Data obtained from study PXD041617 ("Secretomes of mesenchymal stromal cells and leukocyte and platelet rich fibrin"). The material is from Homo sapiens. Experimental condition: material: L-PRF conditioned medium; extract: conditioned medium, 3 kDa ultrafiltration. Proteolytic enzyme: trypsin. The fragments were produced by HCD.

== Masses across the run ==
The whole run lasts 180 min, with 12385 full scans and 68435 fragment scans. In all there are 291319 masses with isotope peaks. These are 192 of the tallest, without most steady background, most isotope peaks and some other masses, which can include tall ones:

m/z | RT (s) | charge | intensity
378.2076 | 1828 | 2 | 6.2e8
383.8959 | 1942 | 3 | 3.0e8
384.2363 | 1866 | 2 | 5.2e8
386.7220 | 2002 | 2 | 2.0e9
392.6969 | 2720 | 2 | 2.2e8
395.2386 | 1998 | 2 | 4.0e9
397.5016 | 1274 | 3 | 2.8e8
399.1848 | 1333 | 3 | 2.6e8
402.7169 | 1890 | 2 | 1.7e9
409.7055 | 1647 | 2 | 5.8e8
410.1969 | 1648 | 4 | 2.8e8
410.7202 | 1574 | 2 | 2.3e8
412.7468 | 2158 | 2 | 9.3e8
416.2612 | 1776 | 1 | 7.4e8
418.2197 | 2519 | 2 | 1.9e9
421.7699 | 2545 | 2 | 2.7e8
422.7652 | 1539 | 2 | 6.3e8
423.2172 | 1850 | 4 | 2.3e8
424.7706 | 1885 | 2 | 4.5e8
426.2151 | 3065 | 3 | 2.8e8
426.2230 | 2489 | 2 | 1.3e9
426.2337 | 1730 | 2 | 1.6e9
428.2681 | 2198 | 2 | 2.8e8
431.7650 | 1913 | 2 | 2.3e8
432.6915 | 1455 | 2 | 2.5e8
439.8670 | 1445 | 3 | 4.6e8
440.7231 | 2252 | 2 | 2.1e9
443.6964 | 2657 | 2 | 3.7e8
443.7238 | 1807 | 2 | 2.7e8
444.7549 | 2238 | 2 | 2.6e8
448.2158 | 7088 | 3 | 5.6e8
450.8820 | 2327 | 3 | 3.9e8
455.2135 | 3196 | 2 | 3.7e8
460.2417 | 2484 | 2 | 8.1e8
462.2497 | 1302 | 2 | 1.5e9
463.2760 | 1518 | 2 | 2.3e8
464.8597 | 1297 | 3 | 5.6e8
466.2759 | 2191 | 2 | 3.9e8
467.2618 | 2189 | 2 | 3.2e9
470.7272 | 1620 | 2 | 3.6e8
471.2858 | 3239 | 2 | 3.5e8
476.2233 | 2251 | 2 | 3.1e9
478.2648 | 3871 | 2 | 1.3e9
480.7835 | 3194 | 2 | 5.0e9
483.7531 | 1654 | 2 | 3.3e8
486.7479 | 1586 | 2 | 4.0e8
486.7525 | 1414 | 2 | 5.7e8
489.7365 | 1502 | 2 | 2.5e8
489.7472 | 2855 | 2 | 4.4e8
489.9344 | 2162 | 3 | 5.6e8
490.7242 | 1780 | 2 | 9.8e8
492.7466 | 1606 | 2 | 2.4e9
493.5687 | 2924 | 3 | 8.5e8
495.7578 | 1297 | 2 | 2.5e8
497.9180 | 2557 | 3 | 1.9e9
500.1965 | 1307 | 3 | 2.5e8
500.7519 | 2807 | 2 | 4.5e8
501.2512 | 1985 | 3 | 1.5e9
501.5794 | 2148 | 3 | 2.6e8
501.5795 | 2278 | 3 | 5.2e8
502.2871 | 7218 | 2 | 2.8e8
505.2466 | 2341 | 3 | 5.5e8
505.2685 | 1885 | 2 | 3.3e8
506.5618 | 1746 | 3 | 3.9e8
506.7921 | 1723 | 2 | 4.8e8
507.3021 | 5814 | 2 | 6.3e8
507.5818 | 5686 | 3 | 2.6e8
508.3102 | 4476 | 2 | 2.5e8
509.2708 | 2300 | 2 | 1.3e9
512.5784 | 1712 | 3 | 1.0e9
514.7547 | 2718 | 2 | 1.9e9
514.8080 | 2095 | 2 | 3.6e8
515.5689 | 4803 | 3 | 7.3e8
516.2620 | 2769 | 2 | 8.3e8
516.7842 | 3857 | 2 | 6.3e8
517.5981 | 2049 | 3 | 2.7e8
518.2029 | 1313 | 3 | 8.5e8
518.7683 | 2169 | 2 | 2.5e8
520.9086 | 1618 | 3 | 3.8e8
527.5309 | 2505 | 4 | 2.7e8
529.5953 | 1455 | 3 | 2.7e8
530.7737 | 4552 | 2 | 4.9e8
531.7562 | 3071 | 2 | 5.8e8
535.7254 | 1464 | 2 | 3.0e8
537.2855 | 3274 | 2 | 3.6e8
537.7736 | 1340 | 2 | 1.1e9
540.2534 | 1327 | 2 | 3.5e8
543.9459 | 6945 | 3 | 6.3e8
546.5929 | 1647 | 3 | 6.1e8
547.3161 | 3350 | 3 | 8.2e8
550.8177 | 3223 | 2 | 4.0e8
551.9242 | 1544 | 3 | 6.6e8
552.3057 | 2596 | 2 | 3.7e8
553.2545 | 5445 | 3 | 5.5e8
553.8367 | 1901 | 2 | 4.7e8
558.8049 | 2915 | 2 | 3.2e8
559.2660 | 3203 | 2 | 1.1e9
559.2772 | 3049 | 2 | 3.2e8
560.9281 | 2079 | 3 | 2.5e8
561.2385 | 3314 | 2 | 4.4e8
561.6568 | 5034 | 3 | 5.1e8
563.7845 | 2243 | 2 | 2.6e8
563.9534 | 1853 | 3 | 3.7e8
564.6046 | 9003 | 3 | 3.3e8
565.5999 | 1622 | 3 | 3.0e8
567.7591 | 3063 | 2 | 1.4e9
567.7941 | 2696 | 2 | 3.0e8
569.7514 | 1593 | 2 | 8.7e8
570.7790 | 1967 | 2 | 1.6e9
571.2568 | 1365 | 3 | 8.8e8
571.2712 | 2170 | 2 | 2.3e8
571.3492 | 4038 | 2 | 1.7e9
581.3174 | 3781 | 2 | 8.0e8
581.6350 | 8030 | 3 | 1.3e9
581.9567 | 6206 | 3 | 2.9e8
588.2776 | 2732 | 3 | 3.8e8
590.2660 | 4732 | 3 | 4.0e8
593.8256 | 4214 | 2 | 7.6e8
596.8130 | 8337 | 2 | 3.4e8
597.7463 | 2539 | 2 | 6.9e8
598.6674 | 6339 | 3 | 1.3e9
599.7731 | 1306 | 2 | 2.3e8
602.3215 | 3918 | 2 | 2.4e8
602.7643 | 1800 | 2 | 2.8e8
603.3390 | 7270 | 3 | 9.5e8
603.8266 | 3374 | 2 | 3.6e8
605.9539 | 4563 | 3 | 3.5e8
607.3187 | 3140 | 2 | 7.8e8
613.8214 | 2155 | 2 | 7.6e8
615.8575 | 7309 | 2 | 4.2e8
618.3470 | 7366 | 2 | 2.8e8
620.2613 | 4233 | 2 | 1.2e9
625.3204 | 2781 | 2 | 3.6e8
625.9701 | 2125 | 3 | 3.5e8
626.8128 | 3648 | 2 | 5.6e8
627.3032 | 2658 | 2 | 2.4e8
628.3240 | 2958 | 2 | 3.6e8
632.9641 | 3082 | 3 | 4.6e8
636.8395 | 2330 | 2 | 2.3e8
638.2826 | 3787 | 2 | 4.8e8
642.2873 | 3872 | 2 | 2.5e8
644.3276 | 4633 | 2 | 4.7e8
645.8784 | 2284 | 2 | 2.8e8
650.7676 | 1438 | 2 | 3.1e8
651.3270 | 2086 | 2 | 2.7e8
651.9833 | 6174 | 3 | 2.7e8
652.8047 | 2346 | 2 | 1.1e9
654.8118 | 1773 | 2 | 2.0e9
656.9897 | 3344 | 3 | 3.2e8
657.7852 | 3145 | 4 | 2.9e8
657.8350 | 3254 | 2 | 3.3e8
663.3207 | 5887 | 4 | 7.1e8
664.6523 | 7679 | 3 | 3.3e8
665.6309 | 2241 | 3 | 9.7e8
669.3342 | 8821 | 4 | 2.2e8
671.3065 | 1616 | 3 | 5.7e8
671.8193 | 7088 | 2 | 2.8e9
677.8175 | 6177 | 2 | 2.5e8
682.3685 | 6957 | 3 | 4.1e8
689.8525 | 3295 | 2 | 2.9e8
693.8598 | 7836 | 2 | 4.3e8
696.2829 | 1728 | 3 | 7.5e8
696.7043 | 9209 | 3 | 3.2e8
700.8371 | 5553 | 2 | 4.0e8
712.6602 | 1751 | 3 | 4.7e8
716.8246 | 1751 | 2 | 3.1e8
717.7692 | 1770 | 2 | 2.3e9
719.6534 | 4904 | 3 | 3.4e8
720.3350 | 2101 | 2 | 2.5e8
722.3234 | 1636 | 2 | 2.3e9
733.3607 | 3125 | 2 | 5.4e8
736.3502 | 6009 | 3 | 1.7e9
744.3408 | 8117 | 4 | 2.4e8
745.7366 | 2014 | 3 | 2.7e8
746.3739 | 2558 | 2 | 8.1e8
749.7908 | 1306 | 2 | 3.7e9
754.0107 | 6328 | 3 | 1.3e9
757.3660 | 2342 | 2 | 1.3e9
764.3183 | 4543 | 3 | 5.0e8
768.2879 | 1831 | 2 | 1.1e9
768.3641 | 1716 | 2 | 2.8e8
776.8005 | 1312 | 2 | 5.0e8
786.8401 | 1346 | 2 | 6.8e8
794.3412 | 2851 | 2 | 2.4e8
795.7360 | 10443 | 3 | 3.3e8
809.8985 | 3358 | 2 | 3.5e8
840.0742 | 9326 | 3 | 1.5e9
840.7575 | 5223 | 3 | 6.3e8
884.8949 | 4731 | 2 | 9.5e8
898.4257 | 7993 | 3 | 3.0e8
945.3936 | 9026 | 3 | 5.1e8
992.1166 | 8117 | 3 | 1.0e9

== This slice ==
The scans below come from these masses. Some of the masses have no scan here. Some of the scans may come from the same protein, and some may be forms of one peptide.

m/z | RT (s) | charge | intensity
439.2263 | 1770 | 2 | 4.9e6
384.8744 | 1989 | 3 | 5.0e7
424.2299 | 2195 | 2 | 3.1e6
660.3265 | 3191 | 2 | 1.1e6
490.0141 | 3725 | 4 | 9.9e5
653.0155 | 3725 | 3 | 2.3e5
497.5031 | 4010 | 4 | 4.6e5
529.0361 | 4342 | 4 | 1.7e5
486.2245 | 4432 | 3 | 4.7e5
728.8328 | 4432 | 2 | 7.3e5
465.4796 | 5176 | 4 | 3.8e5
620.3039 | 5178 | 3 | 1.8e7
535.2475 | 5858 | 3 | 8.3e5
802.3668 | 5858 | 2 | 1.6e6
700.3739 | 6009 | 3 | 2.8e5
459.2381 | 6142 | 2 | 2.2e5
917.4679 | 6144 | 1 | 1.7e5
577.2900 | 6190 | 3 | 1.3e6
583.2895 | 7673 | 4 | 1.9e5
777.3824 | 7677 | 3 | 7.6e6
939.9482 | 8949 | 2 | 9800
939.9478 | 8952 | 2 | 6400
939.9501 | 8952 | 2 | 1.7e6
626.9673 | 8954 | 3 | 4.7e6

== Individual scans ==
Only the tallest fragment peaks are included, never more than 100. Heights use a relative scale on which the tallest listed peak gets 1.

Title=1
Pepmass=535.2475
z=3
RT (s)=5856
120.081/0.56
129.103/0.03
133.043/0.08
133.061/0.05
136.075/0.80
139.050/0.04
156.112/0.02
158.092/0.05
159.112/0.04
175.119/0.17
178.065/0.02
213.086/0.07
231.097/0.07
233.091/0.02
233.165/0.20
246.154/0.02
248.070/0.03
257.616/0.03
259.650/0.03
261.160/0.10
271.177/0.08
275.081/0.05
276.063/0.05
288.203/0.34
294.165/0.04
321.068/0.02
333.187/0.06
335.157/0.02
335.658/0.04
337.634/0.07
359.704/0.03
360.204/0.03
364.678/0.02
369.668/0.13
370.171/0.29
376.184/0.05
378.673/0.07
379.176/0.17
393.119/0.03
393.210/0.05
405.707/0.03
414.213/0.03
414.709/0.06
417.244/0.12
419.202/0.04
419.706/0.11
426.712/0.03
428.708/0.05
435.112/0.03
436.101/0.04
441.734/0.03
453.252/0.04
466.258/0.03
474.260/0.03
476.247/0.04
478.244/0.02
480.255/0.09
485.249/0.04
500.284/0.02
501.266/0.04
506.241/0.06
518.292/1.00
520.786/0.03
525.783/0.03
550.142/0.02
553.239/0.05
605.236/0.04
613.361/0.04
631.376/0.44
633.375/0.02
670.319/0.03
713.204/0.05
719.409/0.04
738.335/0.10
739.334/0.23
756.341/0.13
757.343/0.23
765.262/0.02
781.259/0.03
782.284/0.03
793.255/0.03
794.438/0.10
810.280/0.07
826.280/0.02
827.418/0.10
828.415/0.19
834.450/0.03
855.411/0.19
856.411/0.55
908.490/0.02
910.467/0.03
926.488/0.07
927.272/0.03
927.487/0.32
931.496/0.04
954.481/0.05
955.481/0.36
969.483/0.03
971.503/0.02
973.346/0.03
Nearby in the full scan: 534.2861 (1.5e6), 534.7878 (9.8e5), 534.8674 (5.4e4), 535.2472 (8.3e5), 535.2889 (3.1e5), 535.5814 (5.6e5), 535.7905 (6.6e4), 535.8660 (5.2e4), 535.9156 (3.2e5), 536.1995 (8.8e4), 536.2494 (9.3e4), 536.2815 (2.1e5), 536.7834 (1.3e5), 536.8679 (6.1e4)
Sequences that fit: {"FLDC(cam)C(cam)NYITELR": 0.99}
Protein: Complement C3 (C3, P01024)
Explained peaks: y1 at 175.12 | y2 at 288.20 | y3 at 417.24 | y4 at 518.29 | y4²⁺ at 259.65 | y5 at 631.38 | y6 at 794.44 | y7 at 908.49 | b2 at 261.16 | b3 at 376.18 | b6 at 810.28 | b7 at 973.35 | y1-NH3 at 158.09 | y2-NH3 at 271.18 | y4-H2O at 500.28 | y4-NH3 at 501.27 | y5-H2O at 613.36 | b6-NH3 at 793.26 | a2 at 233.17 | int. TE-H2O at 213.09 | int. TE at 231.10 | int. DC(cam)-CO at 248.07 | int. C(cam)N at 275.08 | int. DC(cam) at 276.06 | int. C(cam)C(cam) at 321.07 | int. C(cam)C(cam)N at 435.11 | imm F at 120.08 | imm C(cam) at 133.04 | imm Y at 136.08

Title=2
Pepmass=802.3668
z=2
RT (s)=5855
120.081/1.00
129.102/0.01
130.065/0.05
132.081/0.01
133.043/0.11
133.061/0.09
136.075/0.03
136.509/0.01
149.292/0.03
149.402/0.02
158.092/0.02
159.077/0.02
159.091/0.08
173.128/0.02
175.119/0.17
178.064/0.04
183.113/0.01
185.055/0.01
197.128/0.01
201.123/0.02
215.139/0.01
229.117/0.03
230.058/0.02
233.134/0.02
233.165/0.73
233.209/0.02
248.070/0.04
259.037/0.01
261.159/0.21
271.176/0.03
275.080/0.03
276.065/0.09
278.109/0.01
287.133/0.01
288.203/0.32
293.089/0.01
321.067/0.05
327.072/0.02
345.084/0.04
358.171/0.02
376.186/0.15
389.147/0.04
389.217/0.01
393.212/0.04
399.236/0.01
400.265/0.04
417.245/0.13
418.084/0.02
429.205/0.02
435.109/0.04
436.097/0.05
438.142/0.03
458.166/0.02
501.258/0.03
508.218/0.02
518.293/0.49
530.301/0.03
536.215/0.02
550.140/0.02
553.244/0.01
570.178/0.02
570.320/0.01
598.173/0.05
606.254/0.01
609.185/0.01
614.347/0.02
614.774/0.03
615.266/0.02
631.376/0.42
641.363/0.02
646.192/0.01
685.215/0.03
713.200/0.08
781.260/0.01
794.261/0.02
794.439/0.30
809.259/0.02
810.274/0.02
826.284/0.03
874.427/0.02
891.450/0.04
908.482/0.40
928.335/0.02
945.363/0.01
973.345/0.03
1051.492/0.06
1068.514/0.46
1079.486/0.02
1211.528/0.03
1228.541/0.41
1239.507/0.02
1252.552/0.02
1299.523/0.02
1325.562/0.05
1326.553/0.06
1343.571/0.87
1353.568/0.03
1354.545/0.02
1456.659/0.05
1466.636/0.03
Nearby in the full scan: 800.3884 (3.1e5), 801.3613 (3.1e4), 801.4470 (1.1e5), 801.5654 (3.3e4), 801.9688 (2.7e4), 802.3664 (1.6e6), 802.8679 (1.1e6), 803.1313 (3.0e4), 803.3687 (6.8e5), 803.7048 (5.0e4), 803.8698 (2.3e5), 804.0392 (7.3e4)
Same neutral mass as scan 1, at another charge and at about the same time. Shared peaks include scan 1's b7, y1, y2, y3, y4, y5, y6 and y7.
Sequences that fit: {"FLDC(cam)C(cam)NYITELR": 0.99}
Protein: Complement C3 (C3, P01024)
Explained peaks: y1 at 175.12 | y2 at 288.20 | y3 at 417.25 | y4 at 518.29 | y5 at 631.38 | y6 at 794.44 | y7 at 908.48 | y8 at 1068.51 | y9 at 1228.54 | y9²⁺ at 614.77 | y10 at 1343.57 | y11 at 1456.66 | b2 at 261.16 | b3 at 376.19 | b4 at 536.22 | b7 at 973.35 | y1-NH3 at 158.09 | y2-NH3 at 271.18 | y3-H2O at 399.24 | y5-NH3 at 614.35 | y7-NH3 at 891.45 | y8-NH3 at 1051.49 | y10-H2O at 1325.56 | y10-NH3 at 1326.55 | a2 at 233.17 | a4 at 508.22 | a7 at 945.36 | int. IT-H2O at 197.13 | int. LD-CO at 201.12 | int. IT at 215.14 | int. LD at 229.12 | int. DC(cam)-CO at 248.07 | int. C(cam)N at 275.08 | int. DC(cam) at 276.07 | int. C(cam)C(cam) at 321.07 | int. LDC(cam) at 389.15 | int. C(cam)C(cam)N at 435.11 | int. DC(cam)C(cam) at 436.10 | int. C(cam)NY at 438.14 | int. DC(cam)C(cam)N at 550.14 | int. C(cam)C(cam)NY at 598.17 | imm F at 120.08 | imm C(cam) at 133.04 | imm Y at 136.08

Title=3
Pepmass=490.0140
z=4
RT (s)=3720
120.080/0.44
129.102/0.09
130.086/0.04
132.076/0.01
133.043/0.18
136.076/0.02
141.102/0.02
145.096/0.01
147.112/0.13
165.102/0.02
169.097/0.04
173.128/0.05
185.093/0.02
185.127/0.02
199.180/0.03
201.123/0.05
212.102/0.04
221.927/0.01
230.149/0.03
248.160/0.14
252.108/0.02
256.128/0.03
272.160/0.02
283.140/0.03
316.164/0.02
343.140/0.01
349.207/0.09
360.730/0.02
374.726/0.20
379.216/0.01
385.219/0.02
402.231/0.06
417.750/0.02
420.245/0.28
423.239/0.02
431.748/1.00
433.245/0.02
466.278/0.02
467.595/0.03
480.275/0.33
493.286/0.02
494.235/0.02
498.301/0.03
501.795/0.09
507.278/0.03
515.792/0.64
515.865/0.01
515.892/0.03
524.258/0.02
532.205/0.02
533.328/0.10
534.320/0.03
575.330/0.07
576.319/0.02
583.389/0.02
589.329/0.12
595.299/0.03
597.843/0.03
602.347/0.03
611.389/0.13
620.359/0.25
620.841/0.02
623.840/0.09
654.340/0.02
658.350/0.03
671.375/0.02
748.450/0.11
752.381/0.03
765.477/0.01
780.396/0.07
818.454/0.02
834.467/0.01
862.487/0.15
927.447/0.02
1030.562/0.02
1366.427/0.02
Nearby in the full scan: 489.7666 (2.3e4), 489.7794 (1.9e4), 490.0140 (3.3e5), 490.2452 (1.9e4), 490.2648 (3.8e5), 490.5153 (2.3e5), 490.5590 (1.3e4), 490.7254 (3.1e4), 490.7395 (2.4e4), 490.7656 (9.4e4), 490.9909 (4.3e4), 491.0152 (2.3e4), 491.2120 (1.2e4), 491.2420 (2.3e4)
Sequences that fit: {"RVELLHNPAFC(cam)SLATTK": 0.99}
Protein: Complement C3 (C3, P01024)
Explained peaks: y1 at 147.11 | y2 at 248.16 | y3 at 349.21 | y4 at 420.25 | y5 at 533.33 | y6 at 620.36 | y7 at 780.40 | b3 at 385.22 | b4 at 498.30 | b5 at 611.39 | b6 at 748.45 | b6²⁺ at 374.73 | b7 at 862.49 | b7²⁺ at 431.75 | b8²⁺ at 480.28 | b9²⁺ at 515.79 | b10²⁺ at 589.33 | y1-H2O at 129.10 | y1-NH3 at 130.09 | y2-H2O at 230.15 | y4-H2O at 402.23 | y6-H2O at 602.35 | b2-NH3²⁺ at 120.08 | b7-NH3²⁺ at 423.24 | b9-NH3²⁺ at 507.28 | a5 at 583.39 | int. PA-CO at 141.10 | int. PA at 169.10 | int. SL-CO at 173.13 | int. LA at 185.13 | int. SL at 201.12 | int. NP at 212.10 | int. HN at 252.11 | int. SLA at 272.16 | int. NPA at 283.14 | int. PAF at 316.16 | imm C(cam) at 133.04

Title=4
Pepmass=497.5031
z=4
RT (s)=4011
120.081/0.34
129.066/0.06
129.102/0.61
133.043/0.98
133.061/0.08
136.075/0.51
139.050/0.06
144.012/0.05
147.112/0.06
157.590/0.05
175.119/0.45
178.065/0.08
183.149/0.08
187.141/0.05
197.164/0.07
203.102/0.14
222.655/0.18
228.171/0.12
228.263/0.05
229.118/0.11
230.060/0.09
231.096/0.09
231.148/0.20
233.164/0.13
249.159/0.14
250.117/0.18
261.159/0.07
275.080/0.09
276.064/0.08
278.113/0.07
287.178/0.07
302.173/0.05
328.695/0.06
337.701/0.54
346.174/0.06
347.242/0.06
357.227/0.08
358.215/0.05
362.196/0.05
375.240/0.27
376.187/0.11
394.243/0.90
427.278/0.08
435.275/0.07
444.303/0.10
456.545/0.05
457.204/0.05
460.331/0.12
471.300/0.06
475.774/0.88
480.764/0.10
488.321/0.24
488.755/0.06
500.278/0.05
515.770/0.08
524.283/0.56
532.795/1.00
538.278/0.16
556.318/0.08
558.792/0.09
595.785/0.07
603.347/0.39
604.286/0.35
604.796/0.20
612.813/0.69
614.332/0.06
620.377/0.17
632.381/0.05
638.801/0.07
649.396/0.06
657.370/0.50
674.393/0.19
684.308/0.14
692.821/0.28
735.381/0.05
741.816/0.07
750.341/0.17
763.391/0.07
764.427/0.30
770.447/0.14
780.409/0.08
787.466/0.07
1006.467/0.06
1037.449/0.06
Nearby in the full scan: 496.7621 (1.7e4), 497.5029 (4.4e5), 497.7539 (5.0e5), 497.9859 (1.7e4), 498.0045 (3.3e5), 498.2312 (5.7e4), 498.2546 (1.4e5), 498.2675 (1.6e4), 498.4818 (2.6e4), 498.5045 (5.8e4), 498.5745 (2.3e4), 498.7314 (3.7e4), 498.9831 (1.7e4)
Sequences that fit: {"KVFLDC(cam)C(cam)NYITELRR": 0.99}
Protein: Complement C3 (C3, P01024)
Explained peaks: y1 at 175.12 | y3 at 444.30 | y3²⁺ at 222.66 | y4²⁺ at 287.18 | y5 at 674.39 | y5²⁺ at 337.70 | y6 at 787.47 | y6²⁺ at 394.24 | y7²⁺ at 475.77 | y8²⁺ at 532.80 | y9²⁺ at 612.81 | y10²⁺ at 692.82 | y11²⁺ at 750.34 | b2 at 228.17 | b3 at 375.24 | b4 at 488.32 | b5 at 603.35 | b5²⁺ at 302.17 | b6 at 763.39 | b8 at 1037.45 | y3-NH3 at 427.28 | y4-NH3 at 556.32 | y5-NH3 at 657.37 | y5-H2O²⁺ at 328.70 | y6-NH3 at 770.45 | y8-NH3²⁺ at 524.28 | y9-NH3²⁺ at 604.29 | y10-NH3²⁺ at 684.31 | y11-NH3²⁺ at 741.82 | b3-H2O at 357.23 | b3-NH3 at 358.22 | b4-NH3 at 471.30 | a3 at 347.24 | a4 at 460.33 | a6 at 735.38 | int. TE-CO at 203.10 | int. LD at 229.12 | int. TE at 231.10 | int. FL-CO at 233.16 | int. NY-CO at 250.12 | int. FL at 261.16 | int. C(cam)N at 275.08 | int. DC(cam) at 276.06 | int. NY at 278.11 | int. FLD at 376.19 | imm F at 120.08 | imm C(cam) at 133.04 | imm Y at 136.08

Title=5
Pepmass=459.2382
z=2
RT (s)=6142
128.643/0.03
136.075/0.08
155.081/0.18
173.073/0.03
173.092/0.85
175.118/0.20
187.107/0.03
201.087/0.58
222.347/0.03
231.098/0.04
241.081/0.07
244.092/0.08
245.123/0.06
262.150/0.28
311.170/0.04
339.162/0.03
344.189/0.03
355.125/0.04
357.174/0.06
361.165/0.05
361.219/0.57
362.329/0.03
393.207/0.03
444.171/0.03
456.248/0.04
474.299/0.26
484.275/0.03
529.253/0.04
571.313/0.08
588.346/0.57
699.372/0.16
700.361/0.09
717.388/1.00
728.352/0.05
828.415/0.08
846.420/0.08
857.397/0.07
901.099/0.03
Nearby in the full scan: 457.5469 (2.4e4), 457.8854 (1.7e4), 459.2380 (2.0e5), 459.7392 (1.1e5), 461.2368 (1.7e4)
Sequences that fit: {"AEENIVSR": 0.99}
Protein: Complement C3 (C3, P01024)
Explained peaks: y1 at 175.12 | y2 at 262.15 | y3 at 361.22 | y4 at 474.30 | y5 at 588.35 | y6 at 717.39 | y7 at 846.42 | b2 at 201.09 | b4 at 444.17 | y2-NH3 at 245.12 | y3-NH3 at 344.19 | y5-NH3 at 571.31 | y6-H2O at 699.37 | y6-NH3 at 700.36 | y7-H2O at 828.42 | a2 at 173.09 | int. VS at 187.11 | int. EN at 244.09 | int. ENI at 357.17

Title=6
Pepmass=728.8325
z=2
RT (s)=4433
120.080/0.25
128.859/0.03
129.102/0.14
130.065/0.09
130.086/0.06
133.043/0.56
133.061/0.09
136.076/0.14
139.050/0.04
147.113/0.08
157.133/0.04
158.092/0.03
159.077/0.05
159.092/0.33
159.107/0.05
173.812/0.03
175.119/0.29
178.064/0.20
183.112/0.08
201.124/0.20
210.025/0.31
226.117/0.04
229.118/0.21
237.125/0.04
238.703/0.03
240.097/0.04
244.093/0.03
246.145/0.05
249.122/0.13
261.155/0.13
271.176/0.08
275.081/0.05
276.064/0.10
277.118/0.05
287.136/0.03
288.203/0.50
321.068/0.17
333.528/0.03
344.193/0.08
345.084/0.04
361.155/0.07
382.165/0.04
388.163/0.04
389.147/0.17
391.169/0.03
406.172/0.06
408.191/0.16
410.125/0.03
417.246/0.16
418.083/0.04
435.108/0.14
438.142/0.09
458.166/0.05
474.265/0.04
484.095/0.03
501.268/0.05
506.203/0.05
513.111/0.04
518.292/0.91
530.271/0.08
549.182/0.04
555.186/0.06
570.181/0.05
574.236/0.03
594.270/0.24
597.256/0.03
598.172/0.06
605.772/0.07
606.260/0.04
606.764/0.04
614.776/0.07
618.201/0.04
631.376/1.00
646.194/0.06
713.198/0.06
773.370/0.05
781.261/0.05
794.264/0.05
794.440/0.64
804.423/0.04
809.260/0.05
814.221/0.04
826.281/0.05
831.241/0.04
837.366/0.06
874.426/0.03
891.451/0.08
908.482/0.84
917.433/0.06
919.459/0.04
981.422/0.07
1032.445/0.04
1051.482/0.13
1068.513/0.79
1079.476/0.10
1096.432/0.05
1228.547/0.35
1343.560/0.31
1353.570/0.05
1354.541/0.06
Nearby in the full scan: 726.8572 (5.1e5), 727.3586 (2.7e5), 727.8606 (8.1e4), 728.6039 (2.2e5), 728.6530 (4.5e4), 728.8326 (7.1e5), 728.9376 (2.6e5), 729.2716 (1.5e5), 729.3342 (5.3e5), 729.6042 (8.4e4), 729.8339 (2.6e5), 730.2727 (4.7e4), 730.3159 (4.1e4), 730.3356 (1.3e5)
Compared with scan 2, this peptide measures about 147.07 Da lighter. The peaks in common include that scan's y4, y5, y6, y7, y8, y9, y9²⁺ and y10. Shifted by that mass: that scan's b3 to 229.12 (b2 here), b4 to 389.15 (b3 here), b7 to 826.28 (b6 here).
Sequences that fit: {"LDC(cam)C(cam)NYITELR": 0.99}
Protein: Complement C3 (C3, P01024)
Explained peaks: y1 at 175.12 | y2 at 288.20 | y3 at 417.25 | y4 at 518.29 | y5 at 631.38 | y6 at 794.44 | y7 at 908.48 | y8 at 1068.51 | y9 at 1228.55 | y9²⁺ at 614.78 | y10 at 1343.56 | b2 at 229.12 | b3 at 389.15 | b4 at 549.18 | b6 at 826.28 | y1-NH3 at 158.09 | y2-NH3 at 271.18 | y4-NH3 at 501.27 | y7-NH3 at 891.45 | y8-NH3 at 1051.48 | y9-H2O²⁺ at 605.77 | y9-NH3²⁺ at 606.26 | b5-NH3 at 646.19 | b6-NH3 at 809.26 | a2 at 201.12 | a3 at 361.16 | int. C(cam)N at 275.08 | int. DC(cam) at 276.06 | int. C(cam)C(cam) at 321.07 | int. C(cam)C(cam)N at 435.11 | int. C(cam)NY at 438.14 | int. C(cam)C(cam)NY at 598.17 | imm C(cam) at 133.04 | imm Y at 136.08 | y9-NH3²⁺ M+1 at 606.76

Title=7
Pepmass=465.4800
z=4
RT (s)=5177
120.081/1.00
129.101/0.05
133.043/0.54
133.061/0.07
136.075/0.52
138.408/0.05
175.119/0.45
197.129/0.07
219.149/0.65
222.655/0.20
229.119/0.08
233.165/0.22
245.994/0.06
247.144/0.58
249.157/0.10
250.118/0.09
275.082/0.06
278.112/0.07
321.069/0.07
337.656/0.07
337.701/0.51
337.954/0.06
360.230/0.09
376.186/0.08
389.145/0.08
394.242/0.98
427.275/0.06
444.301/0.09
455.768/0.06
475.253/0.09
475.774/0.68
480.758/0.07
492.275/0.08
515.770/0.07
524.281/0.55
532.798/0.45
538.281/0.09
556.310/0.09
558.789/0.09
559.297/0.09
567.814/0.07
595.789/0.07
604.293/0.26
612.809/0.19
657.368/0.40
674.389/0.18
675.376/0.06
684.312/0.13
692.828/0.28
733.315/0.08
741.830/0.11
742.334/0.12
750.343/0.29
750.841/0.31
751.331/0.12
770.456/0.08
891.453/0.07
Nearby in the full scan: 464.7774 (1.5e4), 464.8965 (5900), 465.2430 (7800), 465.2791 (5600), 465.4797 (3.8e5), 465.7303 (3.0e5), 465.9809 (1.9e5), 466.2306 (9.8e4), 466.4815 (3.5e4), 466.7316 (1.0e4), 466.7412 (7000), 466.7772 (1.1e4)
Relative to scan 4, this peptide measures about 128.09 Da lighter. Recurring here: scan 4's y5, y5²⁺, y6²⁺, y7²⁺, y8²⁺, y9²⁺, y10²⁺ and y11²⁺. Moved by the same mass: scan 4's b3 to 247.14 (b2 here), b4 to 360.23 (b3 here), b5 to 475.25 (b4 here).
Sequences that fit: {"VFLDC(cam)C(cam)NYITELRR": 0.99}
Protein: Complement C3 (C3, P01024)
Explained peaks: y1 at 175.12 | y3 at 444.30 | y3²⁺ at 222.66 | y5 at 674.39 | y5²⁺ at 337.70 | y6²⁺ at 394.24 | y7²⁺ at 475.77 | y8²⁺ at 532.80 | y9²⁺ at 612.81 | y10²⁺ at 692.83 | y11²⁺ at 750.34 | b2 at 247.14 | b3 at 360.23 | b4 at 475.25 | y3-NH3 at 427.28 | y4-NH3 at 556.31 | y5-NH3 at 657.37 | y6-NH3 at 770.46 | y8-NH3²⁺ at 524.28 | y9-NH3²⁺ at 604.29 | y10-NH3²⁺ at 684.31 | y11-NH3²⁺ at 741.83 | a2 at 219.15 | int. LD at 229.12 | int. NY-CO at 250.12 | int. C(cam)N at 275.08 | int. NY at 278.11 | int. C(cam)C(cam) at 321.07 | int. FLD at 376.19 | int. LDC(cam) at 389.15 | imm F at 120.08 | imm C(cam) at 133.04 | imm Y at 136.08 | y11-NH3²⁺ M+1 at 742.33 | y11²⁺ M+1 at 750.84

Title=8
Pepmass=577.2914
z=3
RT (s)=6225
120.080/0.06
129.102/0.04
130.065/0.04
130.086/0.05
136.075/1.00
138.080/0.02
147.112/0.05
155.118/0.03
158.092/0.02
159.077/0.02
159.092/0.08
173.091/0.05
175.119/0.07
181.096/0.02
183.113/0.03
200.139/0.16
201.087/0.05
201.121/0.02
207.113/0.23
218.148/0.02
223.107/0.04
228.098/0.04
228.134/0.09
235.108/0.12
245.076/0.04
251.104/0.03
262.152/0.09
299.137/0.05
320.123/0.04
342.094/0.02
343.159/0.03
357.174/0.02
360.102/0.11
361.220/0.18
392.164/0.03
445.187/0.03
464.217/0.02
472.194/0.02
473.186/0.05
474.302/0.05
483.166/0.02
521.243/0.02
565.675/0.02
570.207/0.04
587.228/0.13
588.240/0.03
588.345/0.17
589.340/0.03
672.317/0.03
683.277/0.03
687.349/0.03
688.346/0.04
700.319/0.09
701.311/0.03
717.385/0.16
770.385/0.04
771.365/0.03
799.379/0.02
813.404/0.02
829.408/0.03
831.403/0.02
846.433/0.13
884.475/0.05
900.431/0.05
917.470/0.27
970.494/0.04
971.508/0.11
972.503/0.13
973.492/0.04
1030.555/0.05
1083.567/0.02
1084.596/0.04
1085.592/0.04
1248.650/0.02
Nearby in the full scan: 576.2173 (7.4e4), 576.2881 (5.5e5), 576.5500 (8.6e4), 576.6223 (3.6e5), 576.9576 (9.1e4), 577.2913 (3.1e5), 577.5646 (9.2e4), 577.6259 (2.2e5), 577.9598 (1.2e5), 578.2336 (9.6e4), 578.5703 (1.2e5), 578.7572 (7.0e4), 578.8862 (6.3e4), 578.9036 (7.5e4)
Relative to scan 5, the neutral mass is about 812.39 Da heavier. The peaks in common include that scan's y1, y2, y3, y4, y5, y6 and y7.
Sequences that fit: {"NLDEDIIAEENIVSR": 0.99}
Protein: Complement C3 (C3, P01024)
Explained peaks: y1 at 175.12 | y2 at 262.15 | y3 at 361.22 | y4 at 474.30 | y5 at 588.35 | y6 at 717.39 | y7 at 846.43 | y8 at 917.47 | y9 at 1030.56 | b2 at 228.13 | b3 at 343.16 | b5 at 587.23 | b6 at 700.32 | b7 at 813.40 | y1-NH3 at 158.09 | y7-NH3 at 829.41 | y8-NH3 at 900.43 | b5-NH3 at 570.21 | a2 at 200.14 | a6 at 672.32 | int. DED-H2O at 342.09 | int. ENI at 357.17 | int. DED at 360.10 | int. LDED at 473.19

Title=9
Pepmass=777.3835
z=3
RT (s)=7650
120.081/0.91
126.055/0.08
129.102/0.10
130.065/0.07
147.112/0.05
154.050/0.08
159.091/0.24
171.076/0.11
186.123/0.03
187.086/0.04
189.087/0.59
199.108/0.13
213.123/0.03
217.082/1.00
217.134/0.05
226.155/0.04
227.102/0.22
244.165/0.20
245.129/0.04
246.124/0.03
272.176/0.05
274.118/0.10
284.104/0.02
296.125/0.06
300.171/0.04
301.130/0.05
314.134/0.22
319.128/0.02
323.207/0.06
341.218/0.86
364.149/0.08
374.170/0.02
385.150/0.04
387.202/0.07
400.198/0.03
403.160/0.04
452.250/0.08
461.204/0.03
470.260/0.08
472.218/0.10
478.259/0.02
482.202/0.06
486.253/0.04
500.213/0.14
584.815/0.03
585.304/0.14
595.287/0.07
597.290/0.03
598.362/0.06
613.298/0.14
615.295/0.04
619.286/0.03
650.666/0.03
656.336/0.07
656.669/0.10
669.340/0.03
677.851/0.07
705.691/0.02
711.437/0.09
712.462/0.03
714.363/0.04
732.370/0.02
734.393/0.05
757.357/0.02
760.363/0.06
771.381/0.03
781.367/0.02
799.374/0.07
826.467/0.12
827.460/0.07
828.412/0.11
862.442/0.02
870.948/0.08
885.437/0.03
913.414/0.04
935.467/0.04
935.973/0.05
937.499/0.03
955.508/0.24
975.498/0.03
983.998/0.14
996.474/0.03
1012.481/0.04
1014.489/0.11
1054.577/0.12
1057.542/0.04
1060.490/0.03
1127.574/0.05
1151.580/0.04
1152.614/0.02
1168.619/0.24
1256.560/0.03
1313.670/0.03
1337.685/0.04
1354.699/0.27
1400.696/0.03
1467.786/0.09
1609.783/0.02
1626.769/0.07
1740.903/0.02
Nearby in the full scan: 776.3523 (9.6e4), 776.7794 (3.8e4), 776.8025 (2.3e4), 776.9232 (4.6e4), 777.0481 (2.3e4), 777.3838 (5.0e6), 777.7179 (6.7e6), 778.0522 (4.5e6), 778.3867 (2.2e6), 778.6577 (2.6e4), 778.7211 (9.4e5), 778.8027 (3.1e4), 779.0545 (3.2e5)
Sequences that fit: {"SEFPESWLWNVEDLKEPPK": 0.99}
Protein: Complement C3 (C3, P01024)
Explained peaks: y1 at 147.11 | y2 at 244.17 | y3 at 341.22 | y4 at 470.26 | y5 at 598.36 | y6 at 711.44 | y7 at 826.47 | y8 at 955.51 | y8²⁺ at 478.26 | y9 at 1054.58 | y10 at 1168.62 | y10²⁺ at 584.82 | y11 at 1354.70 | y11²⁺ at 677.85 | y12 at 1467.79 | y12²⁺ at 734.39 | y14 at 1740.90 | y14²⁺ at 870.95 | y15²⁺ at 935.47 | y16²⁺ at 984.00 | y16³⁺ at 656.34 | y17²⁺ at 1057.54 | b2 at 217.08 | b3 at 364.15 | b4 at 461.20 | y1-H2O at 129.10 | y2-H2O at 226.16 | y3-H2O at 323.21 | y4-H2O at 452.25 | y8-H2O at 937.50 | y10-NH3 at 1151.58 | y11-NH3 at 1337.69 | y11-NH3²⁺ at 669.34 | y14-NH3²⁺ at 862.44 | a2 at 189.09 | precursor-H2O³⁺ at 771.38 | int. PE-CO at 199.11 | int. FP-CO at 217.13 | int. PE at 227.10 | int. FP at 245.13 | int. SW-CO at 246.12 | int. WL-CO at 272.18 | int. SW at 274.12 | int. PES-H2O at 296.13 | int. WL at 300.17 | int. WN at 301.13 | int. PES at 314.13 | int. EFP at 374.17 | int. ESW-H2O at 385.15 | int. SWL at 387.20 | int. WNV at 400.20 | int. ESW at 403.16 | int. WLW at 486.25 | int. PESW at 500.21 | int. PESWL at 613.30 | int. PESWLW at 799.37 | imm F at 120.08 | imm W at 159.09 | y16³⁺ M+1 at 656.67 | y15²⁺ M+1 at 935.97

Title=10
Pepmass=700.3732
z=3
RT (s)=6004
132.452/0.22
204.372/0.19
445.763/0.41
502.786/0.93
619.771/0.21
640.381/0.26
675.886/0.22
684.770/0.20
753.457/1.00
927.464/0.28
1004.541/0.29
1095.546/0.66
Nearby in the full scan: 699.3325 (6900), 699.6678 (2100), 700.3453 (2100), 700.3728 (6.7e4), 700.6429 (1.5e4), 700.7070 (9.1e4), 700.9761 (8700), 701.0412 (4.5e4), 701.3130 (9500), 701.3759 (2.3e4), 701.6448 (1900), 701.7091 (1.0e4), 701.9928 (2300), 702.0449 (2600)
Sequences that fit: {"(carb)-VRVELLHNPAFC(cam)SLATTK": 0.30}
Protein: Complement C3 (C3, P01024), if the peptide is right
Explained peaks: y8 at 927.46 | y10 at 1095.55 | b5 at 640.38 | b6 at 753.46 | b7²⁺ at 445.76 | b8²⁺ at 502.79

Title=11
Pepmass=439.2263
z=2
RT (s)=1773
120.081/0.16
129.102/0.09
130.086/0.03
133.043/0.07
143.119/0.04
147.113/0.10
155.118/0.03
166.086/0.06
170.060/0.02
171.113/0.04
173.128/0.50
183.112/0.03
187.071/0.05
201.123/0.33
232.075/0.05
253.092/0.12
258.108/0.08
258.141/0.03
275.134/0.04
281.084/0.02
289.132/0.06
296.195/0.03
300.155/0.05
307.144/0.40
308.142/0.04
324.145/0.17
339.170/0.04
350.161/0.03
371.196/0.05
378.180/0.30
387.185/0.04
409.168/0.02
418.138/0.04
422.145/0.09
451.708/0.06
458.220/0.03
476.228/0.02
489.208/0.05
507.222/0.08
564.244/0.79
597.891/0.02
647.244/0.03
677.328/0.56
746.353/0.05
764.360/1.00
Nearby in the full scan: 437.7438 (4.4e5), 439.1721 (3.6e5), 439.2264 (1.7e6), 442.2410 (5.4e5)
Sequences that fit: {"ISLGEAC(cam)K": 0.99}
Protein: Complement C3 (C3, P01024)
Explained peaks: y1 at 147.11 | y2 at 307.14 | y3 at 378.18 | y4 at 507.22 | y5 at 564.24 | y6 at 677.33 | y6²⁺ at 339.17 | y7 at 764.36 | b2 at 201.12 | y1-H2O at 129.10 | y1-NH3 at 130.09 | y2-H2O at 289.13 | y4-H2O at 489.21 | y7-H2O at 746.35 | b2-H2O at 183.11 | b3-H2O at 296.20 | a2 at 173.13 | int. LG-CO at 143.12 | int. LG at 171.11 | int. GE at 187.07 | int. AC(cam) at 232.08 | int. GEA at 258.11 | int. LGE at 300.16 | int. SLGE at 387.19 | int. GEAC(cam) at 418.14 | imm C(cam) at 133.04

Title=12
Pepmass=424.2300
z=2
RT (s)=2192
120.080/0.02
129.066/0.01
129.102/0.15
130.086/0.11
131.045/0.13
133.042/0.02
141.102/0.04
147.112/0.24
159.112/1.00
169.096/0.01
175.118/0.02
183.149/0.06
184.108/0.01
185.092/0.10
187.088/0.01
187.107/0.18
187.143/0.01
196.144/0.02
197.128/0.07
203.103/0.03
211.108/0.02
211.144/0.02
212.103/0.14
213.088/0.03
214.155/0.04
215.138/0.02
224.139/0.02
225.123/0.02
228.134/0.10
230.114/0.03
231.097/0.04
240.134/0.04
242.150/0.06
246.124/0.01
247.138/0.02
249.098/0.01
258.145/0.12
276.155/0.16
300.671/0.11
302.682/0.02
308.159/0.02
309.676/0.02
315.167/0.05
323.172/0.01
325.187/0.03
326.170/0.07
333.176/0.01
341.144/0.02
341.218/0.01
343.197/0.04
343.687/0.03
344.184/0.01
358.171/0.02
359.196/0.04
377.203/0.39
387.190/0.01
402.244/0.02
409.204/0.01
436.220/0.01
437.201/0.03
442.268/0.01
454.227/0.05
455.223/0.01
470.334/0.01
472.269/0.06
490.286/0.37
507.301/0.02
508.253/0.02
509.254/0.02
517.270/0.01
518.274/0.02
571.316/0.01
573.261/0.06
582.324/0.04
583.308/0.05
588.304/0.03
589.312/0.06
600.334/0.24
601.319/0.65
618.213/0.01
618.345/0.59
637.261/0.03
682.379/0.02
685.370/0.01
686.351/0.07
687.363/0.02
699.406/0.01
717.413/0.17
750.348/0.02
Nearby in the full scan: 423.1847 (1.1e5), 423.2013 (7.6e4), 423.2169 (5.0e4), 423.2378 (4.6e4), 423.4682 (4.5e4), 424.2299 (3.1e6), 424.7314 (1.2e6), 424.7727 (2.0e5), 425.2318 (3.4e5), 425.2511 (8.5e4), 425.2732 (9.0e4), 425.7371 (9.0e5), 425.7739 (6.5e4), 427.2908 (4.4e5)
Sequences that fit: {"(carb)-SVQLTEK": 0.90}
Protein: Complement C3 (C3, P01024)
Explained peaks: y1 at 147.11 | y2 at 276.16 | y3 at 377.20 | y4 at 490.29 | y5 at 618.35 | y5²⁺ at 309.68 | y6 at 717.41 | b1 at 131.05 | b2 at 230.11 | b3 at 358.17 | y1-H2O at 129.10 | y1-NH3 at 130.09 | y2-H2O at 258.15 | y3-H2O at 359.20 | y5-H2O at 600.33 | y5-NH3 at 601.32 | y5-H2O²⁺ at 300.67 | y6-H2O at 699.41 | b2-H2O at 212.10 | b3-NH3 at 341.14 | b4-NH3 at 454.23 | int. LT-CO at 187.14 | int. LT-H2O at 197.13 | int. TE-CO at 203.10 | int. TE-H2O at 213.09 | int. QL-CO at 214.16 | int. LT at 215.14 | int. VQ at 228.13 | int. TE at 231.10 | int. QL at 242.15 | int. QLT-H2O at 325.19 | int. LTE-H2O at 326.17 | int. VQL at 341.22 | int. QLT at 343.20 | int. LTE at 344.18 | int. VQLT at 442.27

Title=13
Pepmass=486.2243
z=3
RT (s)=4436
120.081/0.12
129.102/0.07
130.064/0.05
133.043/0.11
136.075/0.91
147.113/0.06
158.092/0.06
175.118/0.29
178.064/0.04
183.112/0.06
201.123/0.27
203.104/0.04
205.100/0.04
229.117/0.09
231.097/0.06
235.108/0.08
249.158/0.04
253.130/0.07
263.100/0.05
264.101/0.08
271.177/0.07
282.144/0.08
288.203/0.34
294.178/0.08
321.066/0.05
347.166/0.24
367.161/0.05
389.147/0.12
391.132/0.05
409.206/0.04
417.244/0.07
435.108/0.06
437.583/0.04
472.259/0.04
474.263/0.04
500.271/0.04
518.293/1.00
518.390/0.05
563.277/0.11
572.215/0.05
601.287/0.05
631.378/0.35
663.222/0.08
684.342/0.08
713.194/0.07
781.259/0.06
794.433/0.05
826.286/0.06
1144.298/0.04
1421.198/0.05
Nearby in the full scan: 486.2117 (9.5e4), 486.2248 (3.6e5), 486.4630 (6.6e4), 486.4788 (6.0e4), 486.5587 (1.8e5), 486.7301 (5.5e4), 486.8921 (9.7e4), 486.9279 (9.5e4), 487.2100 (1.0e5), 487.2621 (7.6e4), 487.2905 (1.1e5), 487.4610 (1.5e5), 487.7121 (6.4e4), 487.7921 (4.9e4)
The same neutral mass as scan 6, in a different charge state and at about the same time. Shared peaks include scan 6's b3, b6, y1, y2, y3, y4, y5 and y6.
Sequences that fit: {"LDC(cam)C(cam)NYITELR": 0.99}
Protein: Complement C3 (C3, P01024)
Explained peaks: y1 at 175.12 | y2 at 288.20 | y3 at 417.24 | y4 at 518.29 | y5 at 631.38 | y6 at 794.43 | b2 at 229.12 | b3 at 389.15 | b5 at 663.22 | b6 at 826.29 | y1-NH3 at 158.09 | y2-NH3 at 271.18 | a2 at 201.12 | int. TE at 231.10 | int. C(cam)C(cam) at 321.07 | int. C(cam)C(cam)N at 435.11 | imm C(cam) at 133.04 | imm Y at 136.08

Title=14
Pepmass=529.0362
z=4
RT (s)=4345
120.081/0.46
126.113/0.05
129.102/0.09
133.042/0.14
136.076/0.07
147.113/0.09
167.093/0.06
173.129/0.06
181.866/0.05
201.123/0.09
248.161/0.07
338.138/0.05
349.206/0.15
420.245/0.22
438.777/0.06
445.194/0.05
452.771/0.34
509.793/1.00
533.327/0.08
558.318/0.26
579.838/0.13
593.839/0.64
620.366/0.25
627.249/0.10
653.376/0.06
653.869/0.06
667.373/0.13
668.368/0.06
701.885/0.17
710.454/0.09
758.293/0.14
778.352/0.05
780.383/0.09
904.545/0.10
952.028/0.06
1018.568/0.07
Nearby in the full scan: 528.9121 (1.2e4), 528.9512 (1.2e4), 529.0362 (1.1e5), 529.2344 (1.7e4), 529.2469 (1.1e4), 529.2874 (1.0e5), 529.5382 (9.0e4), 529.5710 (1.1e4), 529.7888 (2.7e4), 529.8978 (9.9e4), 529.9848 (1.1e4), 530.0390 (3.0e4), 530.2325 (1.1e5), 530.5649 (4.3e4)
Against scan 3, the neutral mass is about 156.09 Da heavier. Shared peaks include scan 3's y1, y2, y3, y4, y5, y6 and y7. Shifted by that mass, divided by the ion's charge: that scan's b6 to 904.55 (b7 here), b6²⁺ to 452.77 (b7²⁺ here), b7 to 1018.57 (b8 here), b7²⁺ to 509.79 (b8²⁺ here), b8²⁺ to 558.32 (b9²⁺ here).
Sequences that fit: {"VRVELLH(cam)NPAFC(cam)SLATTK": 0.65, "(cam)-VRVELLHNPAFC(cam)SLATTK": 0.05}
The doubt is over which residue is modified.
Protein: Complement C3 (C3, P01024), if the peptide is right
Explained peaks under the best match: y1 at 147.11 | y2 at 248.16 | y3 at 349.21 | y4 at 420.25 | y5 at 533.33 | y6 at 620.37 | y7 at 780.38 | b6 at 710.45 | b7 at 904.55 | b7²⁺ at 452.77 | b8 at 1018.57 | b8²⁺ at 509.79 | b9²⁺ at 558.32 | b10²⁺ at 593.84 | b11²⁺ at 667.37 | y1-H2O at 129.10 | b2-NH3²⁺ at 120.08 | int. SL-CO at 173.13 | int. SL at 201.12 | imm C(cam) at 133.04

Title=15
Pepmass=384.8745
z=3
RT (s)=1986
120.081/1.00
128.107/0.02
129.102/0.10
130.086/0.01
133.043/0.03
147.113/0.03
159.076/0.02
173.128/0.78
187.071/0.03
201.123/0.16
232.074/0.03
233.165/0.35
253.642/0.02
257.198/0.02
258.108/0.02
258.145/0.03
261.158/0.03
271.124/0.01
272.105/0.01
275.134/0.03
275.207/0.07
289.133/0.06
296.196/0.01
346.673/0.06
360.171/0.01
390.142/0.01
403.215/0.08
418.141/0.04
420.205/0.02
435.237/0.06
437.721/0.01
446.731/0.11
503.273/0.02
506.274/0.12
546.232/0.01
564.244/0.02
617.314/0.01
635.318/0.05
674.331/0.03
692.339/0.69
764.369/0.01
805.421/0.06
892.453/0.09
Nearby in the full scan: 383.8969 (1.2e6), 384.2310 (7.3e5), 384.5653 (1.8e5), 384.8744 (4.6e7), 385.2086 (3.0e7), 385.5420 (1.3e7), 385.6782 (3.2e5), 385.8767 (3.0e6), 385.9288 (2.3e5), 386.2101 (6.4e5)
Sequences that fit: {"FISLGEAC(cam)KK": 0.99}
Protein: Complement C3 (C3, P01024)
Explained peaks: y1 at 147.11 | y2 at 275.21 | y3 at 435.24 | y4 at 506.27 | y4²⁺ at 253.64 | y5 at 635.32 | y6 at 692.34 | y6²⁺ at 346.67 | y7 at 805.42 | y7²⁺ at 403.22 | y8 at 892.45 | y8²⁺ at 446.73 | y9²⁺ at 503.27 | b2 at 261.16 | y1-H2O at 129.10 | y1-NH3 at 130.09 | y2-H2O at 257.20 | y6-H2O at 674.33 | y8-H2O²⁺ at 437.72 | a2 at 233.17 | int. GE-CO at 159.08 | int. IS-CO at 173.13 | int. GE at 187.07 | int. IS at 201.12 | int. AC(cam) at 232.07 | int. GEA at 258.11 | int. SLG at 258.15 | int. C(cam)K at 289.13 | int. AC(cam)K at 360.17 | int. GEAC(cam) at 418.14 | imm F at 120.08 | imm C(cam) at 133.04

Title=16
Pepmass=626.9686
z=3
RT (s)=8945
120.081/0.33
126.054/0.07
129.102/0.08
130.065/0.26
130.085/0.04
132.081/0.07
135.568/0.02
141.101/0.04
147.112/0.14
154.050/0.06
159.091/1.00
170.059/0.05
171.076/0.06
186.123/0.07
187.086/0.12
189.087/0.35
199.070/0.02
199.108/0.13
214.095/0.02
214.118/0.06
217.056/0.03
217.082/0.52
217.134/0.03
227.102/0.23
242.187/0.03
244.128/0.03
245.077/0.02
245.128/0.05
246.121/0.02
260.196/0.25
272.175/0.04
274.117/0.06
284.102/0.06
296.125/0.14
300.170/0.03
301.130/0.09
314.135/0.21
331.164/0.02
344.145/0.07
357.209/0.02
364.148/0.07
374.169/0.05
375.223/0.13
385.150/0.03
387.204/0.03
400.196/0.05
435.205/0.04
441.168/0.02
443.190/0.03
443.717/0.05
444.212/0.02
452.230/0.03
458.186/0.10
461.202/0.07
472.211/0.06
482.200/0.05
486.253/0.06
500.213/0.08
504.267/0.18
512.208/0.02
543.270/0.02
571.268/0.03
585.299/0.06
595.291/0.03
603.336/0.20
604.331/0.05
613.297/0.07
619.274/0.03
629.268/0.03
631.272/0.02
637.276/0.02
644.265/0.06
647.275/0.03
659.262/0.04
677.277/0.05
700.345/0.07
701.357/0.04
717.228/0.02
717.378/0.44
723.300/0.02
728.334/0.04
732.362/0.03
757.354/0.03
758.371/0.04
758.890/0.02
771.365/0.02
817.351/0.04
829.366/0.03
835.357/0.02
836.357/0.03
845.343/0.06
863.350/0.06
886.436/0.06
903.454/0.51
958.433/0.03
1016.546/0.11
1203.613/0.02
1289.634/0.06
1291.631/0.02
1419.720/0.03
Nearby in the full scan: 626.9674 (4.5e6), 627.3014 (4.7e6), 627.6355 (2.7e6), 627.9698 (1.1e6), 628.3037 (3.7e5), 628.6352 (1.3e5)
Relative to scan 9, this peptide measures about 451.24 Da lighter. The peaks in common include that scan's b2, b3, b4 and y1. Moved by the same mass: that scan's y6 to 260.20 (y2 here), y7 to 375.22 (y3 here), y8 to 504.27 (y4 here), y9 to 603.34 (y5 here), y10 to 717.38 (y6 here).
Sequences that fit: {"SEFPESWLWNVEDLK": 0.99}
Protein: Complement C3 (C3, P01024)
Explained peaks: y1 at 147.11 | y2 at 260.20 | y3 at 375.22 | y4 at 504.27 | y5 at 603.34 | y6 at 717.38 | y7 at 903.45 | y7²⁺ at 452.23 | y8 at 1016.55 | y10 at 1289.63 | y12²⁺ at 758.37 | b2 at 217.08 | b3 at 364.15 | b4 at 461.20 | b6 at 677.28 | b7 at 863.35 | y1-H2O at 129.10 | y1-NH3 at 130.09 | y2-H2O at 242.19 | y3-H2O at 357.21 | y4-H2O at 486.25 | y4-NH3²⁺ at 244.13 | y6-NH3 at 700.35 | y7-NH3 at 886.44 | y7-NH3²⁺ at 443.72 | b2-H2O at 199.07 | b4-H2O at 443.19 | b6-H2O at 659.26 | b7-H2O at 845.34 | b8-H2O at 958.43 | a2 at 189.09 | a7 at 835.36 | int. NV-CO at 186.12 | int. PE-CO at 199.11 | int. NV at 214.12 | int. FP-CO at 217.13 | int. PE at 227.10 | int. ED at 245.08 | int. FP at 245.13 | int. SW-CO at 246.12 | int. WL-CO at 272.18 | int. SW at 274.12 | int. PES-H2O at 296.13 | int. WL at 300.17 | int. WN at 301.13 | int. PES at 314.14 | int. VED at 344.15 | int. EFP at 374.17 | int. SWL at 387.20 | int. WNV at 400.20 | int. NVED at 458.19 | int. PESW at 500.21 | int. PESWL at 613.30 | imm F at 120.08 | imm W at 159.09

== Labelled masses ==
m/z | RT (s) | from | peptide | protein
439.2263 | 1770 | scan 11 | ISLGEAC(cam)K | C3
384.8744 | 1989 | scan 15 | FISLGEAC(cam)KK | C3
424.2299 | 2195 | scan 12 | (carb)-SVQLTEK | C3
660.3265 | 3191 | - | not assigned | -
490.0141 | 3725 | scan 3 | RVELLHNPAFC(cam)SLATTK | C3
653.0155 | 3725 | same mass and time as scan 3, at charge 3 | RVELLHNPAFC(cam)SLATTK | C3
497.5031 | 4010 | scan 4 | KVFLDC(cam)C(cam)NYITELRR | C3
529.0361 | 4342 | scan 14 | VRVELLH(cam)NPAFC(cam)SLATTK (uncertain) | C3, if the peptide is right
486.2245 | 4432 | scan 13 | LDC(cam)C(cam)NYITELR | C3
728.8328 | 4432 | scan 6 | LDC(cam)C(cam)NYITELR | C3
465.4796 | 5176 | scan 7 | VFLDC(cam)C(cam)NYITELRR | C3
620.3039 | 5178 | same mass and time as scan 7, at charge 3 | VFLDC(cam)C(cam)NYITELRR | C3
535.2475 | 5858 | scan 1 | FLDC(cam)C(cam)NYITELR | C3
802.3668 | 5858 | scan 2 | FLDC(cam)C(cam)NYITELR | C3
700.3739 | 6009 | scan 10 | (carb)-VRVELLHNPAFC(cam)SLATTK (only a guess) | C3, if the peptide is right
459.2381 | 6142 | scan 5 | AEENIVSR | C3
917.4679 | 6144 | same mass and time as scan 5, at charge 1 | AEENIVSR | C3
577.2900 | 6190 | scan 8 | NLDEDIIAEENIVSR | C3
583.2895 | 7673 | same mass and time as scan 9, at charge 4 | SEFPESWLWNVEDLKEPPK | C3
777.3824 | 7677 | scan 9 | SEFPESWLWNVEDLKEPPK | C3
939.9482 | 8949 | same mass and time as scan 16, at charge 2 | SEFPESWLWNVEDLK | C3
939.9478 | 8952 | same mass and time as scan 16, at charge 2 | SEFPESWLWNVEDLK | C3
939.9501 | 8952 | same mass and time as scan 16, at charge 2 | SEFPESWLWNVEDLK | C3
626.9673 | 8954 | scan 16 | SEFPESWLWNVEDLK | C3

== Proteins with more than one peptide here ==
- Scans 1, 2, 3, 4, 5, 6, 7, 8, 9, 11, 12, 13, 15 and 16: 12 peptides of Complement C3 (C3, P01024). These scans cover residues 672-678, 713-736, 750-783 and 863-879 of its 1663 residues. Scans 10 and 14 may belong here too.